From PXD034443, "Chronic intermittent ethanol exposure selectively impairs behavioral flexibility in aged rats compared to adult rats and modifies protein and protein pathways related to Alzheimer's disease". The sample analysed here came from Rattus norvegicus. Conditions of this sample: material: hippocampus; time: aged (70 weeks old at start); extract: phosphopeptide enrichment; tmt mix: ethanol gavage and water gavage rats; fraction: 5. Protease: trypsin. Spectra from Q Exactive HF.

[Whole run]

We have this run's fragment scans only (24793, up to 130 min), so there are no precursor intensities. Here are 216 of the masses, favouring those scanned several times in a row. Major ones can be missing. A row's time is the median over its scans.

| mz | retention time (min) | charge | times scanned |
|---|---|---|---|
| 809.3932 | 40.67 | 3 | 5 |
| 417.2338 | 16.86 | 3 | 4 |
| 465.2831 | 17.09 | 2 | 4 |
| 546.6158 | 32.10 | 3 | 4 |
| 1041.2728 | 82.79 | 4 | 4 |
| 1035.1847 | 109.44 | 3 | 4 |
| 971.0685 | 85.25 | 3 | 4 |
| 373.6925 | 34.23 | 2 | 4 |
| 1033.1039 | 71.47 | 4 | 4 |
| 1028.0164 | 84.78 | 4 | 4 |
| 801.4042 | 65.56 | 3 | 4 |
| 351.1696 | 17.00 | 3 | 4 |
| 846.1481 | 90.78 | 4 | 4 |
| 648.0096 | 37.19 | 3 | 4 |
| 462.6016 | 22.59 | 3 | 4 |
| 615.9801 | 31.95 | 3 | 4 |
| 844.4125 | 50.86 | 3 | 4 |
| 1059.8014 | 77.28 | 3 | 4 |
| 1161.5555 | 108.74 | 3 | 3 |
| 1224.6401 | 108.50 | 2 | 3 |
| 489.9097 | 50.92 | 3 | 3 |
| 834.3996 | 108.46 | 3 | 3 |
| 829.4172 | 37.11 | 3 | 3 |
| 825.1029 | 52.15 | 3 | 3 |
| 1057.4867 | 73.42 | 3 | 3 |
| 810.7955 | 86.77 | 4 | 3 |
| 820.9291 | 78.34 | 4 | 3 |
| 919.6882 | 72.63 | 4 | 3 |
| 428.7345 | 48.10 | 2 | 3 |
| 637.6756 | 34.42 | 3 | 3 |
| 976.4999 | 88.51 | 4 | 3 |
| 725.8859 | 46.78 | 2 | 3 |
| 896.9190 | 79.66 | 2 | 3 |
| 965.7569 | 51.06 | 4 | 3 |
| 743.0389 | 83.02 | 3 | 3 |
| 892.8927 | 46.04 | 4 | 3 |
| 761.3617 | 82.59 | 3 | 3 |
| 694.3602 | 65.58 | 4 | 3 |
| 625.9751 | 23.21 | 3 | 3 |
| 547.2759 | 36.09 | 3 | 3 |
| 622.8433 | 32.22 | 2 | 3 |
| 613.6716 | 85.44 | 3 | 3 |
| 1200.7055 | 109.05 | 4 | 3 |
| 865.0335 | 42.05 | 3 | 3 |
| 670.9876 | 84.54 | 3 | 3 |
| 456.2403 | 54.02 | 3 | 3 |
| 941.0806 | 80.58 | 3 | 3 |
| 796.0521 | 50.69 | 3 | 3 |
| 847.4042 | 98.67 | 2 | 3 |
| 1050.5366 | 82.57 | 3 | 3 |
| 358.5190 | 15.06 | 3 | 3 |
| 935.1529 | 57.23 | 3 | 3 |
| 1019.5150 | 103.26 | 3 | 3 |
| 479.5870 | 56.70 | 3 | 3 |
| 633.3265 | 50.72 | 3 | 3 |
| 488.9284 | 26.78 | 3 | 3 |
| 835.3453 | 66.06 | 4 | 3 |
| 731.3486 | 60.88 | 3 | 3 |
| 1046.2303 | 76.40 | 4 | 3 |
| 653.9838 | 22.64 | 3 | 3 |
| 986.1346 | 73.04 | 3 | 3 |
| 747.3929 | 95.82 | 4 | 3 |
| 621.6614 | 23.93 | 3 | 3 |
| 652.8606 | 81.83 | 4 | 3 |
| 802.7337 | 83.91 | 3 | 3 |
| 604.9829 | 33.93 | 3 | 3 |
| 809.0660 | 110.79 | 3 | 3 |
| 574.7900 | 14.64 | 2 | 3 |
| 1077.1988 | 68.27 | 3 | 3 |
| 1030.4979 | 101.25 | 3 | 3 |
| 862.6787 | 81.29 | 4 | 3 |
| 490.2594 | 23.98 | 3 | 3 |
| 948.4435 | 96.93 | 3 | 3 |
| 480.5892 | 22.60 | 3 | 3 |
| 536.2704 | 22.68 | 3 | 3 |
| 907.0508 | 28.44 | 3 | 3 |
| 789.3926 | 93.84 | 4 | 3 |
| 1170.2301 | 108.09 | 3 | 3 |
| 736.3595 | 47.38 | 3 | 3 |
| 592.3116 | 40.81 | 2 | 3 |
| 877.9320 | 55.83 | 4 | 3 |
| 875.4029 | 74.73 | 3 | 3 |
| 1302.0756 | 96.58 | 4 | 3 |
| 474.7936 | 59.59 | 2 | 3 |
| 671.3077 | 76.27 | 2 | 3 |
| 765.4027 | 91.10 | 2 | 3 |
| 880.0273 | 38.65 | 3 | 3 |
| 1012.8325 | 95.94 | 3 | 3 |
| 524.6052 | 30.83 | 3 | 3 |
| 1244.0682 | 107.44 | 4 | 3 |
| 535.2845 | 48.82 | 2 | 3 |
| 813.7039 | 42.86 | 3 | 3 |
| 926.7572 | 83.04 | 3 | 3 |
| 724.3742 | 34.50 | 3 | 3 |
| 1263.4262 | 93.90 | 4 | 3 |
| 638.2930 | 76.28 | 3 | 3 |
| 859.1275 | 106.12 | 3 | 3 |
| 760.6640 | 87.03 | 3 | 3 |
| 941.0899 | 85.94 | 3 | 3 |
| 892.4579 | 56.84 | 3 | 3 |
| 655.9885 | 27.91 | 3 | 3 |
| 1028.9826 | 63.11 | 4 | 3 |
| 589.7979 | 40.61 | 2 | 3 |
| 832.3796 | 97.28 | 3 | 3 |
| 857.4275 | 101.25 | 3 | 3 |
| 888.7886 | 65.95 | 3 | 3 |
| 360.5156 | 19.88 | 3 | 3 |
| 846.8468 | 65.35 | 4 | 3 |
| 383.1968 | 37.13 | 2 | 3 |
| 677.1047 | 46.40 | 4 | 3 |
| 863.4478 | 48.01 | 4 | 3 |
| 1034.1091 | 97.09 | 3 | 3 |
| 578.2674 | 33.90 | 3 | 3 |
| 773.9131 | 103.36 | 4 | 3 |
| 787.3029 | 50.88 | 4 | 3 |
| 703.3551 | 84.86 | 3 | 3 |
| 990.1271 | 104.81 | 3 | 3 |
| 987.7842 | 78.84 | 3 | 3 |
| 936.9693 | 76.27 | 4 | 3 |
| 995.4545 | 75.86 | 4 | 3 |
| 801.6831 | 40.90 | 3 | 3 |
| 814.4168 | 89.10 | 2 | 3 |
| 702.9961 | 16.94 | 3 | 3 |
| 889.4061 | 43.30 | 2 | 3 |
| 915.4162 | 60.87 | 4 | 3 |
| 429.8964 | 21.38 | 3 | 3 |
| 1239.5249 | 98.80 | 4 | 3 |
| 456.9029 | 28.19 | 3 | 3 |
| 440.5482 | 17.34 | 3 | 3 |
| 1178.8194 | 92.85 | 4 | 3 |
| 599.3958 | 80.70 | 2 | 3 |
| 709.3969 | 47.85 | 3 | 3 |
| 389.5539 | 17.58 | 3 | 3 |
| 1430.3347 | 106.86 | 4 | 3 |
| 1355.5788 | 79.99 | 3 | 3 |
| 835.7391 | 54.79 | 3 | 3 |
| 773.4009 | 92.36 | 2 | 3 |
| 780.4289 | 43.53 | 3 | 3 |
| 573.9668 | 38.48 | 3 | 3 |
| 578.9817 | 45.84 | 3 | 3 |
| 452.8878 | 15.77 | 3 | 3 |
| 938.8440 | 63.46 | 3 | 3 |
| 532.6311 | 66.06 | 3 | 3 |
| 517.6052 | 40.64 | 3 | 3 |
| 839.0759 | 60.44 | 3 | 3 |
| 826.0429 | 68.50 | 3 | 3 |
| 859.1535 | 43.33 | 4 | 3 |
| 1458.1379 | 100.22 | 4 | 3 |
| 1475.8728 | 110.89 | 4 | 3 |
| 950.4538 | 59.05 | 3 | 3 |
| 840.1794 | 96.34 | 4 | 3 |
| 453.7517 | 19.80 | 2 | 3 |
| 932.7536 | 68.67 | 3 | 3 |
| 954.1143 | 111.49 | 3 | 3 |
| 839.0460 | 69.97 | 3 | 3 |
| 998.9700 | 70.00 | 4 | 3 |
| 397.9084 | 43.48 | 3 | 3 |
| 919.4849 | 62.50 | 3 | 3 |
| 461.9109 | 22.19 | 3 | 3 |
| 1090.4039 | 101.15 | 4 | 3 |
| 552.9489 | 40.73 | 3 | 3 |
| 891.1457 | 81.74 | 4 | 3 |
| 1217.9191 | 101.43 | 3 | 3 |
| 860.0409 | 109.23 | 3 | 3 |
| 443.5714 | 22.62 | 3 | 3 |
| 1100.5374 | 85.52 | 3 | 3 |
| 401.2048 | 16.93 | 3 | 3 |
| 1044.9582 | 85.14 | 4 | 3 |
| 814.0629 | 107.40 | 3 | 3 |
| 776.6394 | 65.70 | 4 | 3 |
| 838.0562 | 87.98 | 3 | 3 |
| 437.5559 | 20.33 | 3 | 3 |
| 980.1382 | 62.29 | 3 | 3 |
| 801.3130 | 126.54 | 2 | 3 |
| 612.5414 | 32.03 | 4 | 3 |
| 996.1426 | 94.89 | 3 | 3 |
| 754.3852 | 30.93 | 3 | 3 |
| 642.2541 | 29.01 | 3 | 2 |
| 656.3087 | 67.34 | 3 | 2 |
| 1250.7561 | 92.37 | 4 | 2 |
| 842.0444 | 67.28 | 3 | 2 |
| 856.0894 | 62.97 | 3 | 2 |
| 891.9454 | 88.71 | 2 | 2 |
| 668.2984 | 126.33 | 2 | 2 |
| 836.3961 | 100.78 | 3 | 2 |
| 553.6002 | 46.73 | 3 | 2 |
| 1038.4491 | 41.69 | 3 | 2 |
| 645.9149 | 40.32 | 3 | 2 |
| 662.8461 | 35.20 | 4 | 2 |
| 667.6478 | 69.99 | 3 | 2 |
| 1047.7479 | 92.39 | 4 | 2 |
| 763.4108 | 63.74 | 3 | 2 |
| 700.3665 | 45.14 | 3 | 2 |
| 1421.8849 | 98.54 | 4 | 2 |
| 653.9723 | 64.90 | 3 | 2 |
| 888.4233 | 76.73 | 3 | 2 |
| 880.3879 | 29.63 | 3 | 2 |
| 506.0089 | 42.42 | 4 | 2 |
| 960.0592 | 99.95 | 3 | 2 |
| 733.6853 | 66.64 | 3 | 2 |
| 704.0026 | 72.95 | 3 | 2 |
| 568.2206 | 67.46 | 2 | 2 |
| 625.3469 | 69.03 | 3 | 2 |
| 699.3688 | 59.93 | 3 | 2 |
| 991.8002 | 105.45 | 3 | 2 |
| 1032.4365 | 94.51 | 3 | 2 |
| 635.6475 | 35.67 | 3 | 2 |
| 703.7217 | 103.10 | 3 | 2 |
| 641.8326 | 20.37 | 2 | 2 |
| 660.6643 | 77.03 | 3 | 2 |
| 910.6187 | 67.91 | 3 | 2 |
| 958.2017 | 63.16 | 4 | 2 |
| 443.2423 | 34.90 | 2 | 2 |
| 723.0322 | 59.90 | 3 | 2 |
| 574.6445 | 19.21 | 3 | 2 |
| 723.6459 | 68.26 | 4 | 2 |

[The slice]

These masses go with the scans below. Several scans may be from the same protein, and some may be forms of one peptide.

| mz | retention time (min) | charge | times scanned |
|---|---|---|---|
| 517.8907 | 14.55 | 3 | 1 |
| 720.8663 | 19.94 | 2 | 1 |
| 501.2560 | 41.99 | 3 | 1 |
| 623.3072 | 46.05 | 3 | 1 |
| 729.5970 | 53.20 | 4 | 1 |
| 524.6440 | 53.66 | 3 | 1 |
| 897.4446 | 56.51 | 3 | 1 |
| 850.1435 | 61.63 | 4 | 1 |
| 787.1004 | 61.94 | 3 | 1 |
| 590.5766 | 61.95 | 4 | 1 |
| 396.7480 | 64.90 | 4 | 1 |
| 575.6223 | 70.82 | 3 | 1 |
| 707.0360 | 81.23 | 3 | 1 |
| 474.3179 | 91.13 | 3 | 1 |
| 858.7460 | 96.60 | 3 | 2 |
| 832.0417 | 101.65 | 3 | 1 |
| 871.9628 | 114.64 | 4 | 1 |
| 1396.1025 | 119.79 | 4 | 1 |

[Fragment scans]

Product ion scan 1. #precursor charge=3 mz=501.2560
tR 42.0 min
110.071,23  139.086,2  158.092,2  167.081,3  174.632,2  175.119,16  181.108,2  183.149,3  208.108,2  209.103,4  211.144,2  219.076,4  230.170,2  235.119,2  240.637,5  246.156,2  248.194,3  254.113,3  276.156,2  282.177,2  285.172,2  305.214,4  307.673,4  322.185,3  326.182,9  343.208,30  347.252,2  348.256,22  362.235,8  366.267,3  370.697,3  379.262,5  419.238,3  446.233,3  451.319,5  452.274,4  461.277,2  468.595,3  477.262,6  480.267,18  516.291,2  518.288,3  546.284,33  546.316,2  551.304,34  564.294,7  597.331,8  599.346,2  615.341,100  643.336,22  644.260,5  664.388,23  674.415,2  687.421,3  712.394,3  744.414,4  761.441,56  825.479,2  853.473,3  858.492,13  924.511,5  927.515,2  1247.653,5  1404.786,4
Marked peaks: 761.441: y7; 551.304: y5; 546.284: b3-H3PO4; 343.208: y3; 664.388: y6; 110.071: imm(H); 643.336: b4-H3PO4; 480.267: y4; 175.119: y1; 858.492: y8; 326.182: y3-NH3; 362.235: b1; 477.262: b2; 240.637: y4++; 924.511: b7-H3PO4; 644.260: b3; 744.414: y7-NH3; 305.214: intact tag; 209.103: internal AH; 853.473: b6-H3PO4; 183.149: internal PL-CO; 419.238: internal PLAH; 468.595: prec-H3PO4+++; 322.185: internal LAH; 181.108: internal AH-CO; 158.092: y1-NH3; 927.515: y9-H3PO4; 235.119: internal HP; 276.156: y5++; 516.291: internal PPLAH; 211.144: internal PL; 246.156: y2
Candidates, best first: {"[TMTpro]-GDS[Phospho]PPLAHPAR": "confident, 99%"}
From: Adaptor related protein complex 1 subunit sigma 1 (Ap1s1, A0ABK0LKT1)

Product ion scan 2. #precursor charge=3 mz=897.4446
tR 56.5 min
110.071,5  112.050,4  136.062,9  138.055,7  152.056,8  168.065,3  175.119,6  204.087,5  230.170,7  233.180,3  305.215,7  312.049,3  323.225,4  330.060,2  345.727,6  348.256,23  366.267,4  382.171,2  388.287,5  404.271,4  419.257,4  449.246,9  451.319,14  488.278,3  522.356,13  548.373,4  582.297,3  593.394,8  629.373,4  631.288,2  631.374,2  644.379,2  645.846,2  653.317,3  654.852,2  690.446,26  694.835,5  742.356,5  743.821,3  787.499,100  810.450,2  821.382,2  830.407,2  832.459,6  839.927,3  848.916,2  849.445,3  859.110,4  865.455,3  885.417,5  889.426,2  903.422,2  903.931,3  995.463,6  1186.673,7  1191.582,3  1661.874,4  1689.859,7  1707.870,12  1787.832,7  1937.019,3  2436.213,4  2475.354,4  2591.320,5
Marked peaks: 787.499: y5; 690.446: y4; 451.319: y1; 522.356: y2; 593.394: y3; 1186.673: y9; 305.215: intact tag; 345.727: y4++; 995.463: b6-H3PO4; 742.356: b3; 419.257: b1; 743.821: b10-H2O++; 903.931: b14-H3PO4++ iso1; 488.278: b2-H3PO4; 653.317: b9-H3PO4++; 1191.582: b8-H3PO4; 644.379: b3-H3PO4; 903.422: b14-H3PO4++
Candidates, best first: {"[TMTpro]-NS[Phospho]RPSS[Phospho]PVNTPSSQPPAAK[TMTpro]": "leaning, 80%", "[TMTpro]-NS[Phospho]RPS[Phospho]SPVNTPSSQPPAAK[TMTpro]": "doubtful, 15%"}
From: ENAH, actin regulator (Enah, A0A8I6GMP8)

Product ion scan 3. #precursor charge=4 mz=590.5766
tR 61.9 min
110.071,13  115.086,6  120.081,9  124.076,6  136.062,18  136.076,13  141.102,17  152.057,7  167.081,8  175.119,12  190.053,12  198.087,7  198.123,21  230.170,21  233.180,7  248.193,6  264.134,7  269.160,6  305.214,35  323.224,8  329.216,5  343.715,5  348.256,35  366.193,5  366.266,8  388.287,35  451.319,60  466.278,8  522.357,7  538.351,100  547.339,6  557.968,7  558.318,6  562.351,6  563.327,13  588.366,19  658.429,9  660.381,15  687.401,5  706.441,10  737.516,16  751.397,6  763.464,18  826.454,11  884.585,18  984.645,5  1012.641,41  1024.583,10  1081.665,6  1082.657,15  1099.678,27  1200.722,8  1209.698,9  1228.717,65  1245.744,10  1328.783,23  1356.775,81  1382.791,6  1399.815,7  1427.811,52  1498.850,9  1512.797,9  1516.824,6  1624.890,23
Marked peaks: 538.351: y2; 1356.775: b6; 1228.717: b5; 451.319: y1; 1427.811: b7; 1012.641: b3; 305.214: intact tag; 1099.678: b4; 1624.890: b10-H3PO4; 1328.783: a6; 763.464: y5-H3PO4; 884.585: b2; 737.516: b1; 1082.657: b4-NH3; 706.441: y4-H3PO4; 120.081: imm(F); 1498.850: b8; 1200.722: a5; 1399.815: a7; 1081.665: b4-H2O; 984.645: a3
Candidates, best first: {"[TMTpro]-K[TMTpro]FQSEQAAGS[Phospho]VSK[TMTpro]": "confident, 99%"}
From: Mitochondrial fission 1 protein (Fis1, P84817)

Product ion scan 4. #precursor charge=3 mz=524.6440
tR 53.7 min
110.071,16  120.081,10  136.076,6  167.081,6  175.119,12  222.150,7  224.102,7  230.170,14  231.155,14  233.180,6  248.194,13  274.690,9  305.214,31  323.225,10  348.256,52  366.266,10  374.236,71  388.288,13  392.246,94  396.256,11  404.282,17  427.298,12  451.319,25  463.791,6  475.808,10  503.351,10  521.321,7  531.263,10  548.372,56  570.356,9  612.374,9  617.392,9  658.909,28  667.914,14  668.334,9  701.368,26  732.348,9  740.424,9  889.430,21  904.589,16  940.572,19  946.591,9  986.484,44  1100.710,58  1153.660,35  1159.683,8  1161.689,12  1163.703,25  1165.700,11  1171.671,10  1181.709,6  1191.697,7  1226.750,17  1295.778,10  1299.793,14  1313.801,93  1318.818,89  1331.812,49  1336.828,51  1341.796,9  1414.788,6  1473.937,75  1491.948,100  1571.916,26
Marked peaks: 1100.710: y7; 548.372: y2; 305.214: intact tag; 1571.916: prec; 451.319: y1; 904.589: y5; 396.256: y4++; 668.334: b3; 274.690: y2++; 570.356: b3-H3PO4; 463.791: b6-H3PO4++
Candidates, best first: {"[TMTpro]-S[Phospho]PVISRPK[TMTpro]": "fairly confident, 90%"}
From: ENAH, actin regulator (Enah, A0A8I6GMP8)

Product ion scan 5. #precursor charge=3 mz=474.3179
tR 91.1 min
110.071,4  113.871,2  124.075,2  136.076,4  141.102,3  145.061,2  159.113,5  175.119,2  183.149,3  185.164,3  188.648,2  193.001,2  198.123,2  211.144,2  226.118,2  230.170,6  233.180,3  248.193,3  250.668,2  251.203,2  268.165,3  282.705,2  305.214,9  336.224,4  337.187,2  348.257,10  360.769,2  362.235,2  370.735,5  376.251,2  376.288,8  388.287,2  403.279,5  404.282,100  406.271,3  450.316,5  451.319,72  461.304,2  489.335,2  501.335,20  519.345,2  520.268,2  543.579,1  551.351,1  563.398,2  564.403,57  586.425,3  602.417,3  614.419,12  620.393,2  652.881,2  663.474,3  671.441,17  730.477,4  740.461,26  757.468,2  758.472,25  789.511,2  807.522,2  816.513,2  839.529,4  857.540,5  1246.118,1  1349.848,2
Marked peaks: 404.282: b1; 451.319: y1; 564.403: y2; 740.461: b5-H2O; 758.472: b5; 501.335: b2; 671.441: b4; 614.419: b3; 305.214: intact tag; 376.288: a1; 857.540: b6; 839.529: b6-H2O; 730.477: a5; 663.474: y3; 586.425: a3; 268.165: internal PLG; 183.149: internal PL-CO; 145.061: internal GS; 807.522: y5; 211.144: internal PL; 282.705: y2++; 789.511: y5-H2O
Candidates, best first: {"[TMTpro]-VPLGSVIK[TMTpro]": "confident, 99%"}
From: Amine oxidase [flavin-containing] B (Maob, P19643)

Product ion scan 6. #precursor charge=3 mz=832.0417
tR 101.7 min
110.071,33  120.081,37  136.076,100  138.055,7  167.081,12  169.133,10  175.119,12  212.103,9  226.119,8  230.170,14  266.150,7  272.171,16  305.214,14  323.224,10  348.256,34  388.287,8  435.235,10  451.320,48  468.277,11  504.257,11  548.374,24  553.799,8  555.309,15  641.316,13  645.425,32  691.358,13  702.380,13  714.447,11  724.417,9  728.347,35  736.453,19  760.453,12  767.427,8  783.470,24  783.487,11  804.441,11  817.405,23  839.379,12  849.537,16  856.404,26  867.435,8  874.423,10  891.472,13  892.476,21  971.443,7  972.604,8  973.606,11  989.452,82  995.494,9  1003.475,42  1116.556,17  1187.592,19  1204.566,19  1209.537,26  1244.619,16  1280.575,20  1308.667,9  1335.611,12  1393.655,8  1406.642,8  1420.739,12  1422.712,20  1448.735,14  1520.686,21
Marked peaks: 136.076: imm(Y); 989.452: b6; 1003.475: y8-H3PO4; 120.081: imm(F); 728.347: y6-H3PO4; 110.071: imm(H); 1209.537: b8; 817.405: b4; 1280.575: b9; 1187.592: y10-H3PO4; 1116.556: y9-H3PO4; 272.171: y2; 1244.619: y11-H3PO4; 555.309: b2; 305.214: intact tag; 702.380: b3; 641.316: y5-H3PO4; 175.119: y1; 468.277: b1; 504.257: y4-H3PO4; 874.423: b5; 435.235: y3; 1393.655: b10; 971.443: b6-H2O
Candidates, best first: {"[TMTpro]-YSFDGDYGALFQSHS[Phospho]YPR": "confident, 98%"}
From: Leucine-rich repeat and fibronectin type III domain-containing protein 1 (Lrfn1, P0C7J6)

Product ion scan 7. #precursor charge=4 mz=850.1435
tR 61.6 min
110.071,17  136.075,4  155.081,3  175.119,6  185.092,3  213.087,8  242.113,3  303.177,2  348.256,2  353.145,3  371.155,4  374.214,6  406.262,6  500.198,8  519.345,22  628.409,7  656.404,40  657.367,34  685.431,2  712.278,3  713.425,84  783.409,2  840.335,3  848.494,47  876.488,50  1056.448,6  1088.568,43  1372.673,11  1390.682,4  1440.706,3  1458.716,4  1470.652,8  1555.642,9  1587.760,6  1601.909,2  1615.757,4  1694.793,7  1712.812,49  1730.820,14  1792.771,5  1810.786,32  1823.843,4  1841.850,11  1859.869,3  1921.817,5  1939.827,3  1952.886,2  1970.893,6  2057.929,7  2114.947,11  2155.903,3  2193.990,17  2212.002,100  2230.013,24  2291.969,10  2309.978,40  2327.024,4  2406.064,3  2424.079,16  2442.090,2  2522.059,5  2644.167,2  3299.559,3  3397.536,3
Marked peaks: 2212.002: y23-H3PO4; 713.425: b4; 876.488: b5; 1712.812: y18-H3PO4; 848.494: a5; 1088.568: b7; 656.404: b3; 2309.978: y23; 657.367: y7; 1810.786: y18; 519.345: b2; 110.071: imm(H); 2424.079: y25-H3PO4; 2114.947: y22-H3PO4; 1372.673: y14-H3PO4; 1841.850: y19-H3PO4; 2291.969: y23-H2O; 213.087: internal PD; 500.198: internal PGSEE; 1470.652: y14; 628.409: a3; 2057.929: y21-H3PO4; 1970.893: y20-H3PO4; 406.262: b1; 374.214: y4; 175.119: y1; 1587.760: b12; 2522.059: y25; 1792.771: y18-H2O; 1921.817: y19-H2O; 2327.024: y24-H3PO4; 136.075: imm(Y); 1458.716: b11; 371.155: internal PGSE; 1615.757: y17-H3PO4; 2155.903: y21; 1440.706: b11-H2O; 155.081: internal PG; 242.113: internal PGS; 3397.536: prec; 1939.827: y19; 185.092: internal PS; 303.177: y3; 783.409: y9-H3PO4; 685.431: a4; 2644.167: y27-H3PO4
Candidates, best first: {"[TMTpro]-TLHGYPDPGSEEPGADC[Carbamidomethyl]SVSRGS[Phospho]PSVAGAR": "leaning, 80%", "[TMTpro]-TLHGYPDPGSEEPGADC[Carbamidomethyl]SVS[Phospho]RGSPSVAGAR": "doubtful, 10%", "[TMTpro]-TLHGYPDPGSEEPGADC[Carbamidomethyl]S[Phospho]VSRGSPSVAGAR": "doubtful, 10%"}
From: MAP6 domain containing 1 (Map6d1, A0ABK0L8G5)

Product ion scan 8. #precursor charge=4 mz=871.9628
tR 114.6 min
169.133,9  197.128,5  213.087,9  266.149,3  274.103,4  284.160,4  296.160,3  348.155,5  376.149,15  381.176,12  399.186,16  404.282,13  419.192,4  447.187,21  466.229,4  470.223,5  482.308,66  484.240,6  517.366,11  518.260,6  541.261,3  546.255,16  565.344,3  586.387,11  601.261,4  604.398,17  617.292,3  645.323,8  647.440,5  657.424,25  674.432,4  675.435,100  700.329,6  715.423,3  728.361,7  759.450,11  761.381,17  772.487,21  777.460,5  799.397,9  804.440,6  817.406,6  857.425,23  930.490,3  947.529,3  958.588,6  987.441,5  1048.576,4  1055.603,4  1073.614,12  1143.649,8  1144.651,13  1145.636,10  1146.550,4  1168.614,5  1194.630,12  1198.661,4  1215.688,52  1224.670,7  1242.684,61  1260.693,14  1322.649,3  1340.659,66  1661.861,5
Marked peaks: 675.435: b4; 482.308: y4; 1340.659: y12; 1242.684: y12-H3PO4; 1215.688: b10; 657.424: b4-H2O; 857.425: y7; 772.487: b5; 447.187: internal APDY; 604.398: b3; 399.186: internal PVSD; 546.255: internal PDYAV; 376.149: internal PDY; 1144.651: b9; 404.282: b1; 1073.614: b8; 517.366: b2; 586.387: b3-H2O; 759.450: y7-H3PO4; 1145.636: y11-H3PO4; 213.087: internal PD; 169.133: internal PV-CO; 645.323: internal PDYAVV; 958.588: b7; 484.240: internal PPTST; 197.128: internal PV; 1661.861: b14; 470.223: internal PVSDA; 647.440: a4; 1055.603: b8-H2O; 284.160: internal PVS; 274.103: internal SDA; 1048.576: y10-H3PO4; 1146.550: y10; 266.149: internal PVS-H2O; 947.529: y9-H3PO4; 1322.649: y12-H2O; 565.344: y5-H3PO4; 296.160: internal PPT; 541.261: internal PVSDAA
Candidates, best first: {"[TMTpro]-VISAPVSDAAPDYAVVTALPPTSTPPT[Phospho]PPLR": "fairly confident, 85%", "[TMTpro]-VISAPVSDAAPDYAVVTALPPTST[Phospho]PPTPPLR": "doubtful, 10%"}
From: ENAH, actin regulator (Enah, A0A8I6GMP8)

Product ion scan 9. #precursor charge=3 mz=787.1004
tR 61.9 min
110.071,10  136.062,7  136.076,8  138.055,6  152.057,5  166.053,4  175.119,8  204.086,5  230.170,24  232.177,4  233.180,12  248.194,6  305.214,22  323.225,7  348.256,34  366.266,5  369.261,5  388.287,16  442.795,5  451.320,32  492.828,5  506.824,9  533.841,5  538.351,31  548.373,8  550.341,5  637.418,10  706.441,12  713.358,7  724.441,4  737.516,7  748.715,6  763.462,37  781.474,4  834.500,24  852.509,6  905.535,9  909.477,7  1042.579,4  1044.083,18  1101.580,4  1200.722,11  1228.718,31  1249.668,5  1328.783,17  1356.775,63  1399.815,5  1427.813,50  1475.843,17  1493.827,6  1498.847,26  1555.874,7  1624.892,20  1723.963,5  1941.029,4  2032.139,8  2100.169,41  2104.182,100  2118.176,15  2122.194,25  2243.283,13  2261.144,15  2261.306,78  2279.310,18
Same neutral mass as scan 3, in a different charge state and at about the same time. Recurring here: scan 3's b1, b5, b6, b7, b8, y1 and y2.
Marked peaks: 1356.775: b6; 1427.813: b7; 763.462: y5-H3PO4; 451.320: y1; 538.351: y2; 1228.718: b5; 1498.847: b8; 834.500: y6-H3PO4; 305.214: intact tag; 1624.892: b10-H3PO4; 1328.783: a6; 706.441: y4-H3PO4; 1200.722: a5; 637.418: y3; 905.535: y7-H3PO4; 506.824: b3++; 1555.874: b9; 737.516: b1; 369.261: b1++; 1249.668: y10-H3PO4; 1723.963: b11-H3PO4; 1399.815: a7; 442.795: b2++; 550.341: b4++
Candidates, best first: {"[TMTpro]-K[TMTpro]FQSEQAAGS[Phospho]VSK[TMTpro]": "confident, 99%"}
From: Mitochondrial fission 1 protein (Fis1, P84817)

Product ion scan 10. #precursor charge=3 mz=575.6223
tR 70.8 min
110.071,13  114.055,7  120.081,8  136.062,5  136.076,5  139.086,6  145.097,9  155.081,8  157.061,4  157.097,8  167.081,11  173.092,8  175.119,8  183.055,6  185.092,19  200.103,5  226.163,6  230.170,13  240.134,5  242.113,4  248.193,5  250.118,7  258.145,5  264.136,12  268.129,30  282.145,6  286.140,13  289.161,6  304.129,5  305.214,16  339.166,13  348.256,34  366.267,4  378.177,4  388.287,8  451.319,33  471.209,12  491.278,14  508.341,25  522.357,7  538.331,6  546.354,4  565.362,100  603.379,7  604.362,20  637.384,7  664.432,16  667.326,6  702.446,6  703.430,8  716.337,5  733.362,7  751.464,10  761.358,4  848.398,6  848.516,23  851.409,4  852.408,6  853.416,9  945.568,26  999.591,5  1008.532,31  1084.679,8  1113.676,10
Marked peaks: 565.362: y3; 451.319: y1; 268.129: b3-H2O; 945.568: y7; 508.341: y2; 848.516: y6; 185.092: b2; 664.432: y4; 305.214: intact tag; 339.166: b4-H2O; 286.140: b3; 264.136: internal PPS-H2O; 167.081: b2-H2O; 751.464: y5; 145.097: internal AT-CO; 173.092: internal AT; 157.097: a2; 155.081: internal AT-H2O; 114.055: b1; 226.163: y1++; 282.145: internal PPS; 200.103: internal AQ; 258.145: a3
Candidates, best first: {"[Acetyl]-AATAQQS[Phospho]PPSVGGK[TMTpro]": "confident, 98%"}
From: THUMP domain containing 1 (AABR07005588.1, A0ABK0LET2)

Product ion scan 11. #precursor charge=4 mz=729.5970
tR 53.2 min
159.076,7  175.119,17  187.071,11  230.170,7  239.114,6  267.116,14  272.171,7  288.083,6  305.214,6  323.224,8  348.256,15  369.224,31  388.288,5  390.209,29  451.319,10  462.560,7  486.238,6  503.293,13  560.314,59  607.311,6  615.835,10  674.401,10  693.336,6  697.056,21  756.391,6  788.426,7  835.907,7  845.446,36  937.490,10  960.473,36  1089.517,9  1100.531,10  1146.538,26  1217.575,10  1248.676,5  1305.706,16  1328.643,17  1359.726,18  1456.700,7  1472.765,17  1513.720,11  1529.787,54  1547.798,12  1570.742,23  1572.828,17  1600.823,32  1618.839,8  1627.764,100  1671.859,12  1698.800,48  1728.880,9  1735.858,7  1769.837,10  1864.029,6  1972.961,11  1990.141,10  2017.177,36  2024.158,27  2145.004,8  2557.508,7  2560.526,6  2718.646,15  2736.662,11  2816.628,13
Marked peaks: 1627.764: b13; 560.314: y6; 1529.787: b13-H3PO4; 1698.800: b14; 845.446: y9; 960.473: y10; 1600.823: b14-H3PO4; 390.209: y4; 1146.538: y12; 1570.742: b12; 1472.765: b12-H3PO4; 175.119: y1; 1328.643: b8; 503.293: y5; 1671.859: b15-H3PO4; 1513.720: b11; 187.071: internal GE; 1972.961: b18-H3PO4; 1217.575: y13; 1100.531: b6; 615.835: b8-H3PO4++; 1769.837: b15; 1089.517: y11; 1728.880: b16-H3PO4; 2145.004: b20-H3PO4; 788.426: y8; 1456.700: b10; 462.560: b9+++; 159.076: internal SA; 486.238: b10+++; 305.214: intact tag; 288.083: internal DGD; 693.336: b9++; 607.311: b7++
Candidates, best first: {"[TMTpro]-HRST[Phospho]PHLDGAGGGAAGEDGDLGLGSAR": "leaning, 80%", "[TMTpro]-HRS[Phospho]TPHLDGAGGGAAGEDGDLGLGSAR": "doubtful, 20%"}
From: Leucine-rich repeat and fibronectin type III domain-containing protein 1 (Lrfn1, P0C7J6)

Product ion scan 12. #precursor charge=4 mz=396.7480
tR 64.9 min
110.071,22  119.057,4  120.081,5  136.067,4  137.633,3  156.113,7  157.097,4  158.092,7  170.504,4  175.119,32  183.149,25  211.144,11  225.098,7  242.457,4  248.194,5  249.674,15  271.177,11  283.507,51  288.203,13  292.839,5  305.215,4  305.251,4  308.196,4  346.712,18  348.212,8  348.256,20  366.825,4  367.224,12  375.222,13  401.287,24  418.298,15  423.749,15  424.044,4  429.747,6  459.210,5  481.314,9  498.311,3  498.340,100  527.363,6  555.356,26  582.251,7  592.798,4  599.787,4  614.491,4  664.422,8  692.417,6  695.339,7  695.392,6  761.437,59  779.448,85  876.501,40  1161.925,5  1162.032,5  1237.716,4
Marked peaks: 498.340: y4; 779.448: b4; 761.437: b4-H2O; 876.501: b5; 175.119: y1; 555.356: b2; 183.149: internal PL-CO; 401.287: y3; 110.071: imm(H); 346.712: b3++; 249.674: y4++; 418.298: b1; 288.203: y2; 271.177: y2-NH3; 211.144: internal PL; 481.314: y4-NH3; 664.422: a3; 225.098: internal HS; 158.092: y1-NH3; 429.747: b5-H2O++; 692.417: b3; 527.363: a2; 292.839: b5+++; 459.210: internal HHSP; 308.196: internal PPL; 305.215: intact tag
Candidates, best first: {"[TMTpro]-IHHSPPLPILR": "confident, 99%"}
From: Amine oxidase [flavin-containing] B (Maob, P19643)

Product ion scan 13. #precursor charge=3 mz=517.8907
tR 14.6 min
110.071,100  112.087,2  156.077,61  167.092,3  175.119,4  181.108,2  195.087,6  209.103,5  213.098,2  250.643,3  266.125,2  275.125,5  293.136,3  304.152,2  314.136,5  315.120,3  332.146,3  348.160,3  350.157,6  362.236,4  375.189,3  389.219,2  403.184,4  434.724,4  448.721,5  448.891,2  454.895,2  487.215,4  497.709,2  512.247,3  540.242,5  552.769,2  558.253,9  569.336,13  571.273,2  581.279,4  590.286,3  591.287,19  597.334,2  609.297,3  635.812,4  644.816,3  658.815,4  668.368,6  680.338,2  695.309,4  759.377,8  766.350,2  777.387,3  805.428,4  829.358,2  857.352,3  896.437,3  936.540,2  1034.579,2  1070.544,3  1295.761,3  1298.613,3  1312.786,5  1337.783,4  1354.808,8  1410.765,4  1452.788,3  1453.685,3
Marked peaks: 110.071: imm(H); 156.077: y1; 591.287: b3-H3PO4; 558.253: y5; 759.377: b5-H3PO4; 350.157: y3; 195.087: internal HG; 448.721: b6-H3PO4++; 209.103: internal AH; 275.125: y2-H2O; 487.215: y4; 581.279: b9-H3PO4++; 362.236: b1; 695.309: y6; 403.184: internal HAHG; 857.352: b5; 332.146: y3-H2O; 167.092: internal HG-CO; 1298.613: b10-H3PO4; 348.160: y6++; 293.136: y2; 896.437: b6-H3PO4; 766.350: y7; 181.108: internal AH-CO; 497.709: b6++; 266.125: internal AHG; 571.273: internal PAHAHG; 552.769: b8-H3PO4++; 829.358: a5
Candidates, best first: {"[TMTpro]-GC[Carbamidomethyl]S[Phospho]PAHAHGHH": "confident, 99%"}
From: ATP synthase subunit ATP5MPL, mitochondrial (Atp5mpl, D3Z9R8)

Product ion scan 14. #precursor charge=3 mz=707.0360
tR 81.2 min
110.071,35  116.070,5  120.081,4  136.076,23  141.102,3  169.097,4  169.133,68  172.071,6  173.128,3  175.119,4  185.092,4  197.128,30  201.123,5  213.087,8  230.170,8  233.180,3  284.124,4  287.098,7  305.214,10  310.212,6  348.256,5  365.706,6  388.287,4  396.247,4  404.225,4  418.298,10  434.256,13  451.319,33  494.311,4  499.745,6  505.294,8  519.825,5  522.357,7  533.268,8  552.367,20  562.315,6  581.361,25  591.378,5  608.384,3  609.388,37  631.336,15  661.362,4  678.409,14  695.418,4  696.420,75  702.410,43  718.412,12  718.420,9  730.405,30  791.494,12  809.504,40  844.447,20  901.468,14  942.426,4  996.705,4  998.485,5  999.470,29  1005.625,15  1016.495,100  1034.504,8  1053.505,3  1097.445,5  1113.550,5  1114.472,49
Marked peaks: 1016.495: b8-H3PO4; 696.420: y4; 169.133: internal PV-CO; 1114.472: b8; 809.504: y5; 609.388: y3; 451.319: y1; 197.128: internal PV; 730.405: b5-H3PO4; 552.367: y2; 844.447: b6-H3PO4; 631.336: b4-H3PO4; 1005.625: y7; 901.468: b7-H3PO4; 678.409: y4-H2O; 434.256: b1; 791.494: y5-H2O; 305.214: intact tag; 213.087: internal DP; 505.294: b2; 287.098: internal NGD; 310.212: internal PVL; 562.315: b3; 172.071: internal NG; 591.378: y3-H2O; 1113.550: b9-H3PO4; 1097.445: b8-NH3; 201.123: internal LS; 185.092: internal DP-CO; 494.311: y7-H2O++; 942.426: b6; 396.247: y5-H2O++; 173.128: internal LS-CO
Candidates, best first: {"[TMTpro]-EAGS[Phospho]VNGDPVLSGTK[TMTpro]": "confident, 99%"}
From: Protein CUSTOS (Custos, Q5I034)

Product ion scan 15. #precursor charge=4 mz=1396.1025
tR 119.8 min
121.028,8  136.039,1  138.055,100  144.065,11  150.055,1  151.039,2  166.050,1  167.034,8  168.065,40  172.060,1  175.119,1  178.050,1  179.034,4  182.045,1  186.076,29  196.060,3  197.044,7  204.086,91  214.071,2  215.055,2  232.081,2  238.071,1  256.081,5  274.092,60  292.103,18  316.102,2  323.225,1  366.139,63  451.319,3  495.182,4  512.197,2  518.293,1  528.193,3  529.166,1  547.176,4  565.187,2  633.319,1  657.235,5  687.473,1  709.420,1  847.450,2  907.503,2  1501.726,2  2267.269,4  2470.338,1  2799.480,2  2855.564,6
Marked peaks: none made
Candidates, best first: not identified

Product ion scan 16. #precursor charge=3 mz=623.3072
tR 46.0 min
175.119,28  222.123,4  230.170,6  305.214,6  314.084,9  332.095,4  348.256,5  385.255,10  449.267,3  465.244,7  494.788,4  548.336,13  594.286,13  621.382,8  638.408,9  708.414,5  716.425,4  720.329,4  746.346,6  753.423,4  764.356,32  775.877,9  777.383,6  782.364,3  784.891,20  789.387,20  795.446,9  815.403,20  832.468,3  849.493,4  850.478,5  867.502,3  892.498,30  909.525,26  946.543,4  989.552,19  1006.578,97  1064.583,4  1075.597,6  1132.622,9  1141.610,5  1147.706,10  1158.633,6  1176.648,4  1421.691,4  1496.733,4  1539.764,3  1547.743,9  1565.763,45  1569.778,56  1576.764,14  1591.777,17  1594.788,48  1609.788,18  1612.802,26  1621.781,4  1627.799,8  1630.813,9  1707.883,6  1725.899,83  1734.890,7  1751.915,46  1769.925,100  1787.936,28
Marked peaks: 1006.578: y9; 764.356: b4-H3PO4; 892.498: y8-NH3; 175.119: y1; 909.525: y8; 989.552: y9-NH3; 594.286: b2; 385.255: y3; 638.408: y5; 795.446: y7-NH3; 621.382: y5-NH3; 465.244: b1; 1075.597: y10-H3PO4; 305.214: intact tag; 708.414: y6-NH3; 494.788: y9-H2O++; 1176.648: y11-H3PO4
Candidates, best first: {"[TMTpro]-C[Carbamidomethyl]ETS[Phospho]PPSSPRPLR": "fairly confident, 95%", "[TMTpro]-C[Carbamidomethyl]ET[Phospho]SPPSSPRPLR": "doubtful, 5%"}
From: PTPRF interacting protein alpha 1 (Ppfia1, A0A0G2K3L9)

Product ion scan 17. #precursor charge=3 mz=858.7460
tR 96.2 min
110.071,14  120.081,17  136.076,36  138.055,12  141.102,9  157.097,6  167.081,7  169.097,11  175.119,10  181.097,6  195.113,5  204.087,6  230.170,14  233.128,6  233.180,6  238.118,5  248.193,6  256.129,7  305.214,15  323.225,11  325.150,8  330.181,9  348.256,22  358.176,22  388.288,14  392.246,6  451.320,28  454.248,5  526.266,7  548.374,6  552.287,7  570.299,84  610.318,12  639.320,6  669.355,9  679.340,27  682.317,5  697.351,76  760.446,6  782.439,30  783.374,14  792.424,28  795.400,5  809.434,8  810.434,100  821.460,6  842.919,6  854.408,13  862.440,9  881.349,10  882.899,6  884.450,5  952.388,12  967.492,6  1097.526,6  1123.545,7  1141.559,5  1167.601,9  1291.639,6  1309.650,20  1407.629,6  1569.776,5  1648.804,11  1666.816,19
Marked peaks: 810.434: b5; 570.299: y6; 697.351: b4; 136.076: imm(Y); 782.439: a5; 792.424: b5-H2O; 679.340: b4-H2O; 358.176: internal PPY; 1309.650: y15-H3PO4; 1666.816: y18-H3PO4; 305.214: intact tag; 783.374: y9-H3PO4; 854.408: y10-H3PO4; 610.318: b3; 952.388: y10; 169.097: internal PA; 881.349: y9; 175.119: y1; 669.355: a4; 1167.601: b8; 141.102: internal PA-CO; 256.129: internal PAS; 526.266: internal PPYPA; 552.287: y6-H2O; 1407.629: y15; 392.246: b1; 967.492: y11-H3PO4; 882.899: y18++; 639.320: y7-H3PO4; 238.118: internal PAS-H2O; 195.113: internal PP; 1569.776: y17-H3PO4; 1141.559: y13-H3PO4
Candidates, best first: {"[TMTpro]-SMSSIPPYPASSLAGSS[Phospho]PPGSGR": "fairly confident, 95%"}
From: PTPRF interacting protein alpha 1 (Ppfia1, A0A0G2K3L9)

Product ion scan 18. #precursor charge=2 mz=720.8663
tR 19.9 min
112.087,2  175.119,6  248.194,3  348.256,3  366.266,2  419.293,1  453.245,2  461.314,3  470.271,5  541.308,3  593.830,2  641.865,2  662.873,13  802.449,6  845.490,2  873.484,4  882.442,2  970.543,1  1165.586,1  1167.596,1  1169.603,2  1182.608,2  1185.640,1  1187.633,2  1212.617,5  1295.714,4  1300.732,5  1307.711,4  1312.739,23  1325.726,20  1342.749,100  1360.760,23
Marked peaks: 175.119: y1; 802.449: b5-H3PO4; 470.271: y4; 873.484: b6-H3PO4; 541.308: y5; 461.314: b1; 882.442: y9-H3PO4; 112.087: imm(R-NH3); 453.245: y4-NH3; 970.543: b7-H3PO4
Candidates, best first: {"[TMTpro]-RGQSS[Phospho]APPTR": "tentative, 60%", "[TMTpro]-RGQS[Phospho]SAPPTR": "doubtful, 30%"}
From: MAP6 domain containing 1 (Map6d1, A0ABK0L8G5)

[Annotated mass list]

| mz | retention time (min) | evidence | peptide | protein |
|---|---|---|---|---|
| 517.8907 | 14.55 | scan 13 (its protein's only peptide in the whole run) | [TMTpro]-GC[Carbamidomethyl]S[Phospho]PAHAHGHH | Atp5mpl (rests on one peptide) |
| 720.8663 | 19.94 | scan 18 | [TMTpro]-RGQSS[Phospho]APPTR (site uncertain) | Map6d1 |
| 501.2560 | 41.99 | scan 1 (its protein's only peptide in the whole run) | [TMTpro]-GDS[Phospho]PPLAHPAR | Ap1s1 (rests on one peptide) |
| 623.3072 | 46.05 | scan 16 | [TMTpro]-C[Carbamidomethyl]ETS[Phospho]PPSSPRPLR (site uncertain) | Ppfia1 |
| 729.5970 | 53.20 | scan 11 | [TMTpro]-HRST[Phospho]PHLDGAGGGAAGEDGDLGLGSAR (site uncertain) | Lrfn1 |
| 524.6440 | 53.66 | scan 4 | [TMTpro]-S[Phospho]PVISRPK[TMTpro] | Enah |
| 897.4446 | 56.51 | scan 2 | [TMTpro]-NS[Phospho]RPSS[Phospho]PVNTPSSQPPAAK[TMTpro] (site uncertain) | Enah |
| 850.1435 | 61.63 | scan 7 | [TMTpro]-TLHGYPDPGSEEPGADC[Carbamidomethyl]SVSRGS[Phospho]PSVAGAR (site uncertain) | Map6d1 |
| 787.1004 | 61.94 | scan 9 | [TMTpro]-K[TMTpro]FQSEQAAGS[Phospho]VSK[TMTpro] | Fis1 |
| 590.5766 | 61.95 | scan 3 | [TMTpro]-K[TMTpro]FQSEQAAGS[Phospho]VSK[TMTpro] | Fis1 |
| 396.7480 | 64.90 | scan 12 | [TMTpro]-IHHSPPLPILR | Maob |
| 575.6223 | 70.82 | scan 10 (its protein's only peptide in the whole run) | [Acetyl]-AATAQQS[Phospho]PPSVGGK[TMTpro] | THUMP domain containing 1 (A0ABK0LET2) (rests on one peptide) |
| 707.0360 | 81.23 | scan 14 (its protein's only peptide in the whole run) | [TMTpro]-EAGS[Phospho]VNGDPVLSGTK[TMTpro] | Custos (rests on one peptide) |
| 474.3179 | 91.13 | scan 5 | [TMTpro]-VPLGSVIK[TMTpro] | Maob |
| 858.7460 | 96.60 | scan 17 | [TMTpro]-SMSSIPPYPASSLAGSS[Phospho]PPGSGR | Ppfia1 |
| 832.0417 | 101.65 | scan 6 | [TMTpro]-YSFDGDYGALFQSHS[Phospho]YPR | Lrfn1 |
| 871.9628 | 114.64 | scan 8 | [TMTpro]-VISAPVSDAAPDYAVVTALPPTSTPPT[Phospho]PPLR (site uncertain) | Enah |
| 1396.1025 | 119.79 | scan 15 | unknown | - |

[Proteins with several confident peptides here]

- Scans 2, 4 and 8: 3 peptides of ENAH, actin regulator (Enah, A0A8I6GMP8). These scans cover residues 295-325, 356-374 and 745-752 of its 807 residues.
- Scans 5 and 12: 2 peptides of Amine oxidase [flavin-containing] B (Maob, P19643). These scans cover residues 272-282 and 289-296 of its 520 residues.
- Scans 6 and 11: 2 peptides of Leucine-rich repeat and fibronectin type III domain-containing protein 1 (Lrfn1, P0C7J6). These scans cover residues 699-716 and 724-750 of its 766 residues.
- Scans 7 and 18: 2 peptides of MAP6 domain containing 1 (Map6d1, A0ABK0L8G5). These scans cover residues 29-58 and 97-106 of its 191 residues.
- Scans 16 and 17: 2 peptides of PTPRF interacting protein alpha 1 (Ppfia1, A0A0G2K3L9). These scans cover residues 701-723 and 772-784 of its 1266 residues.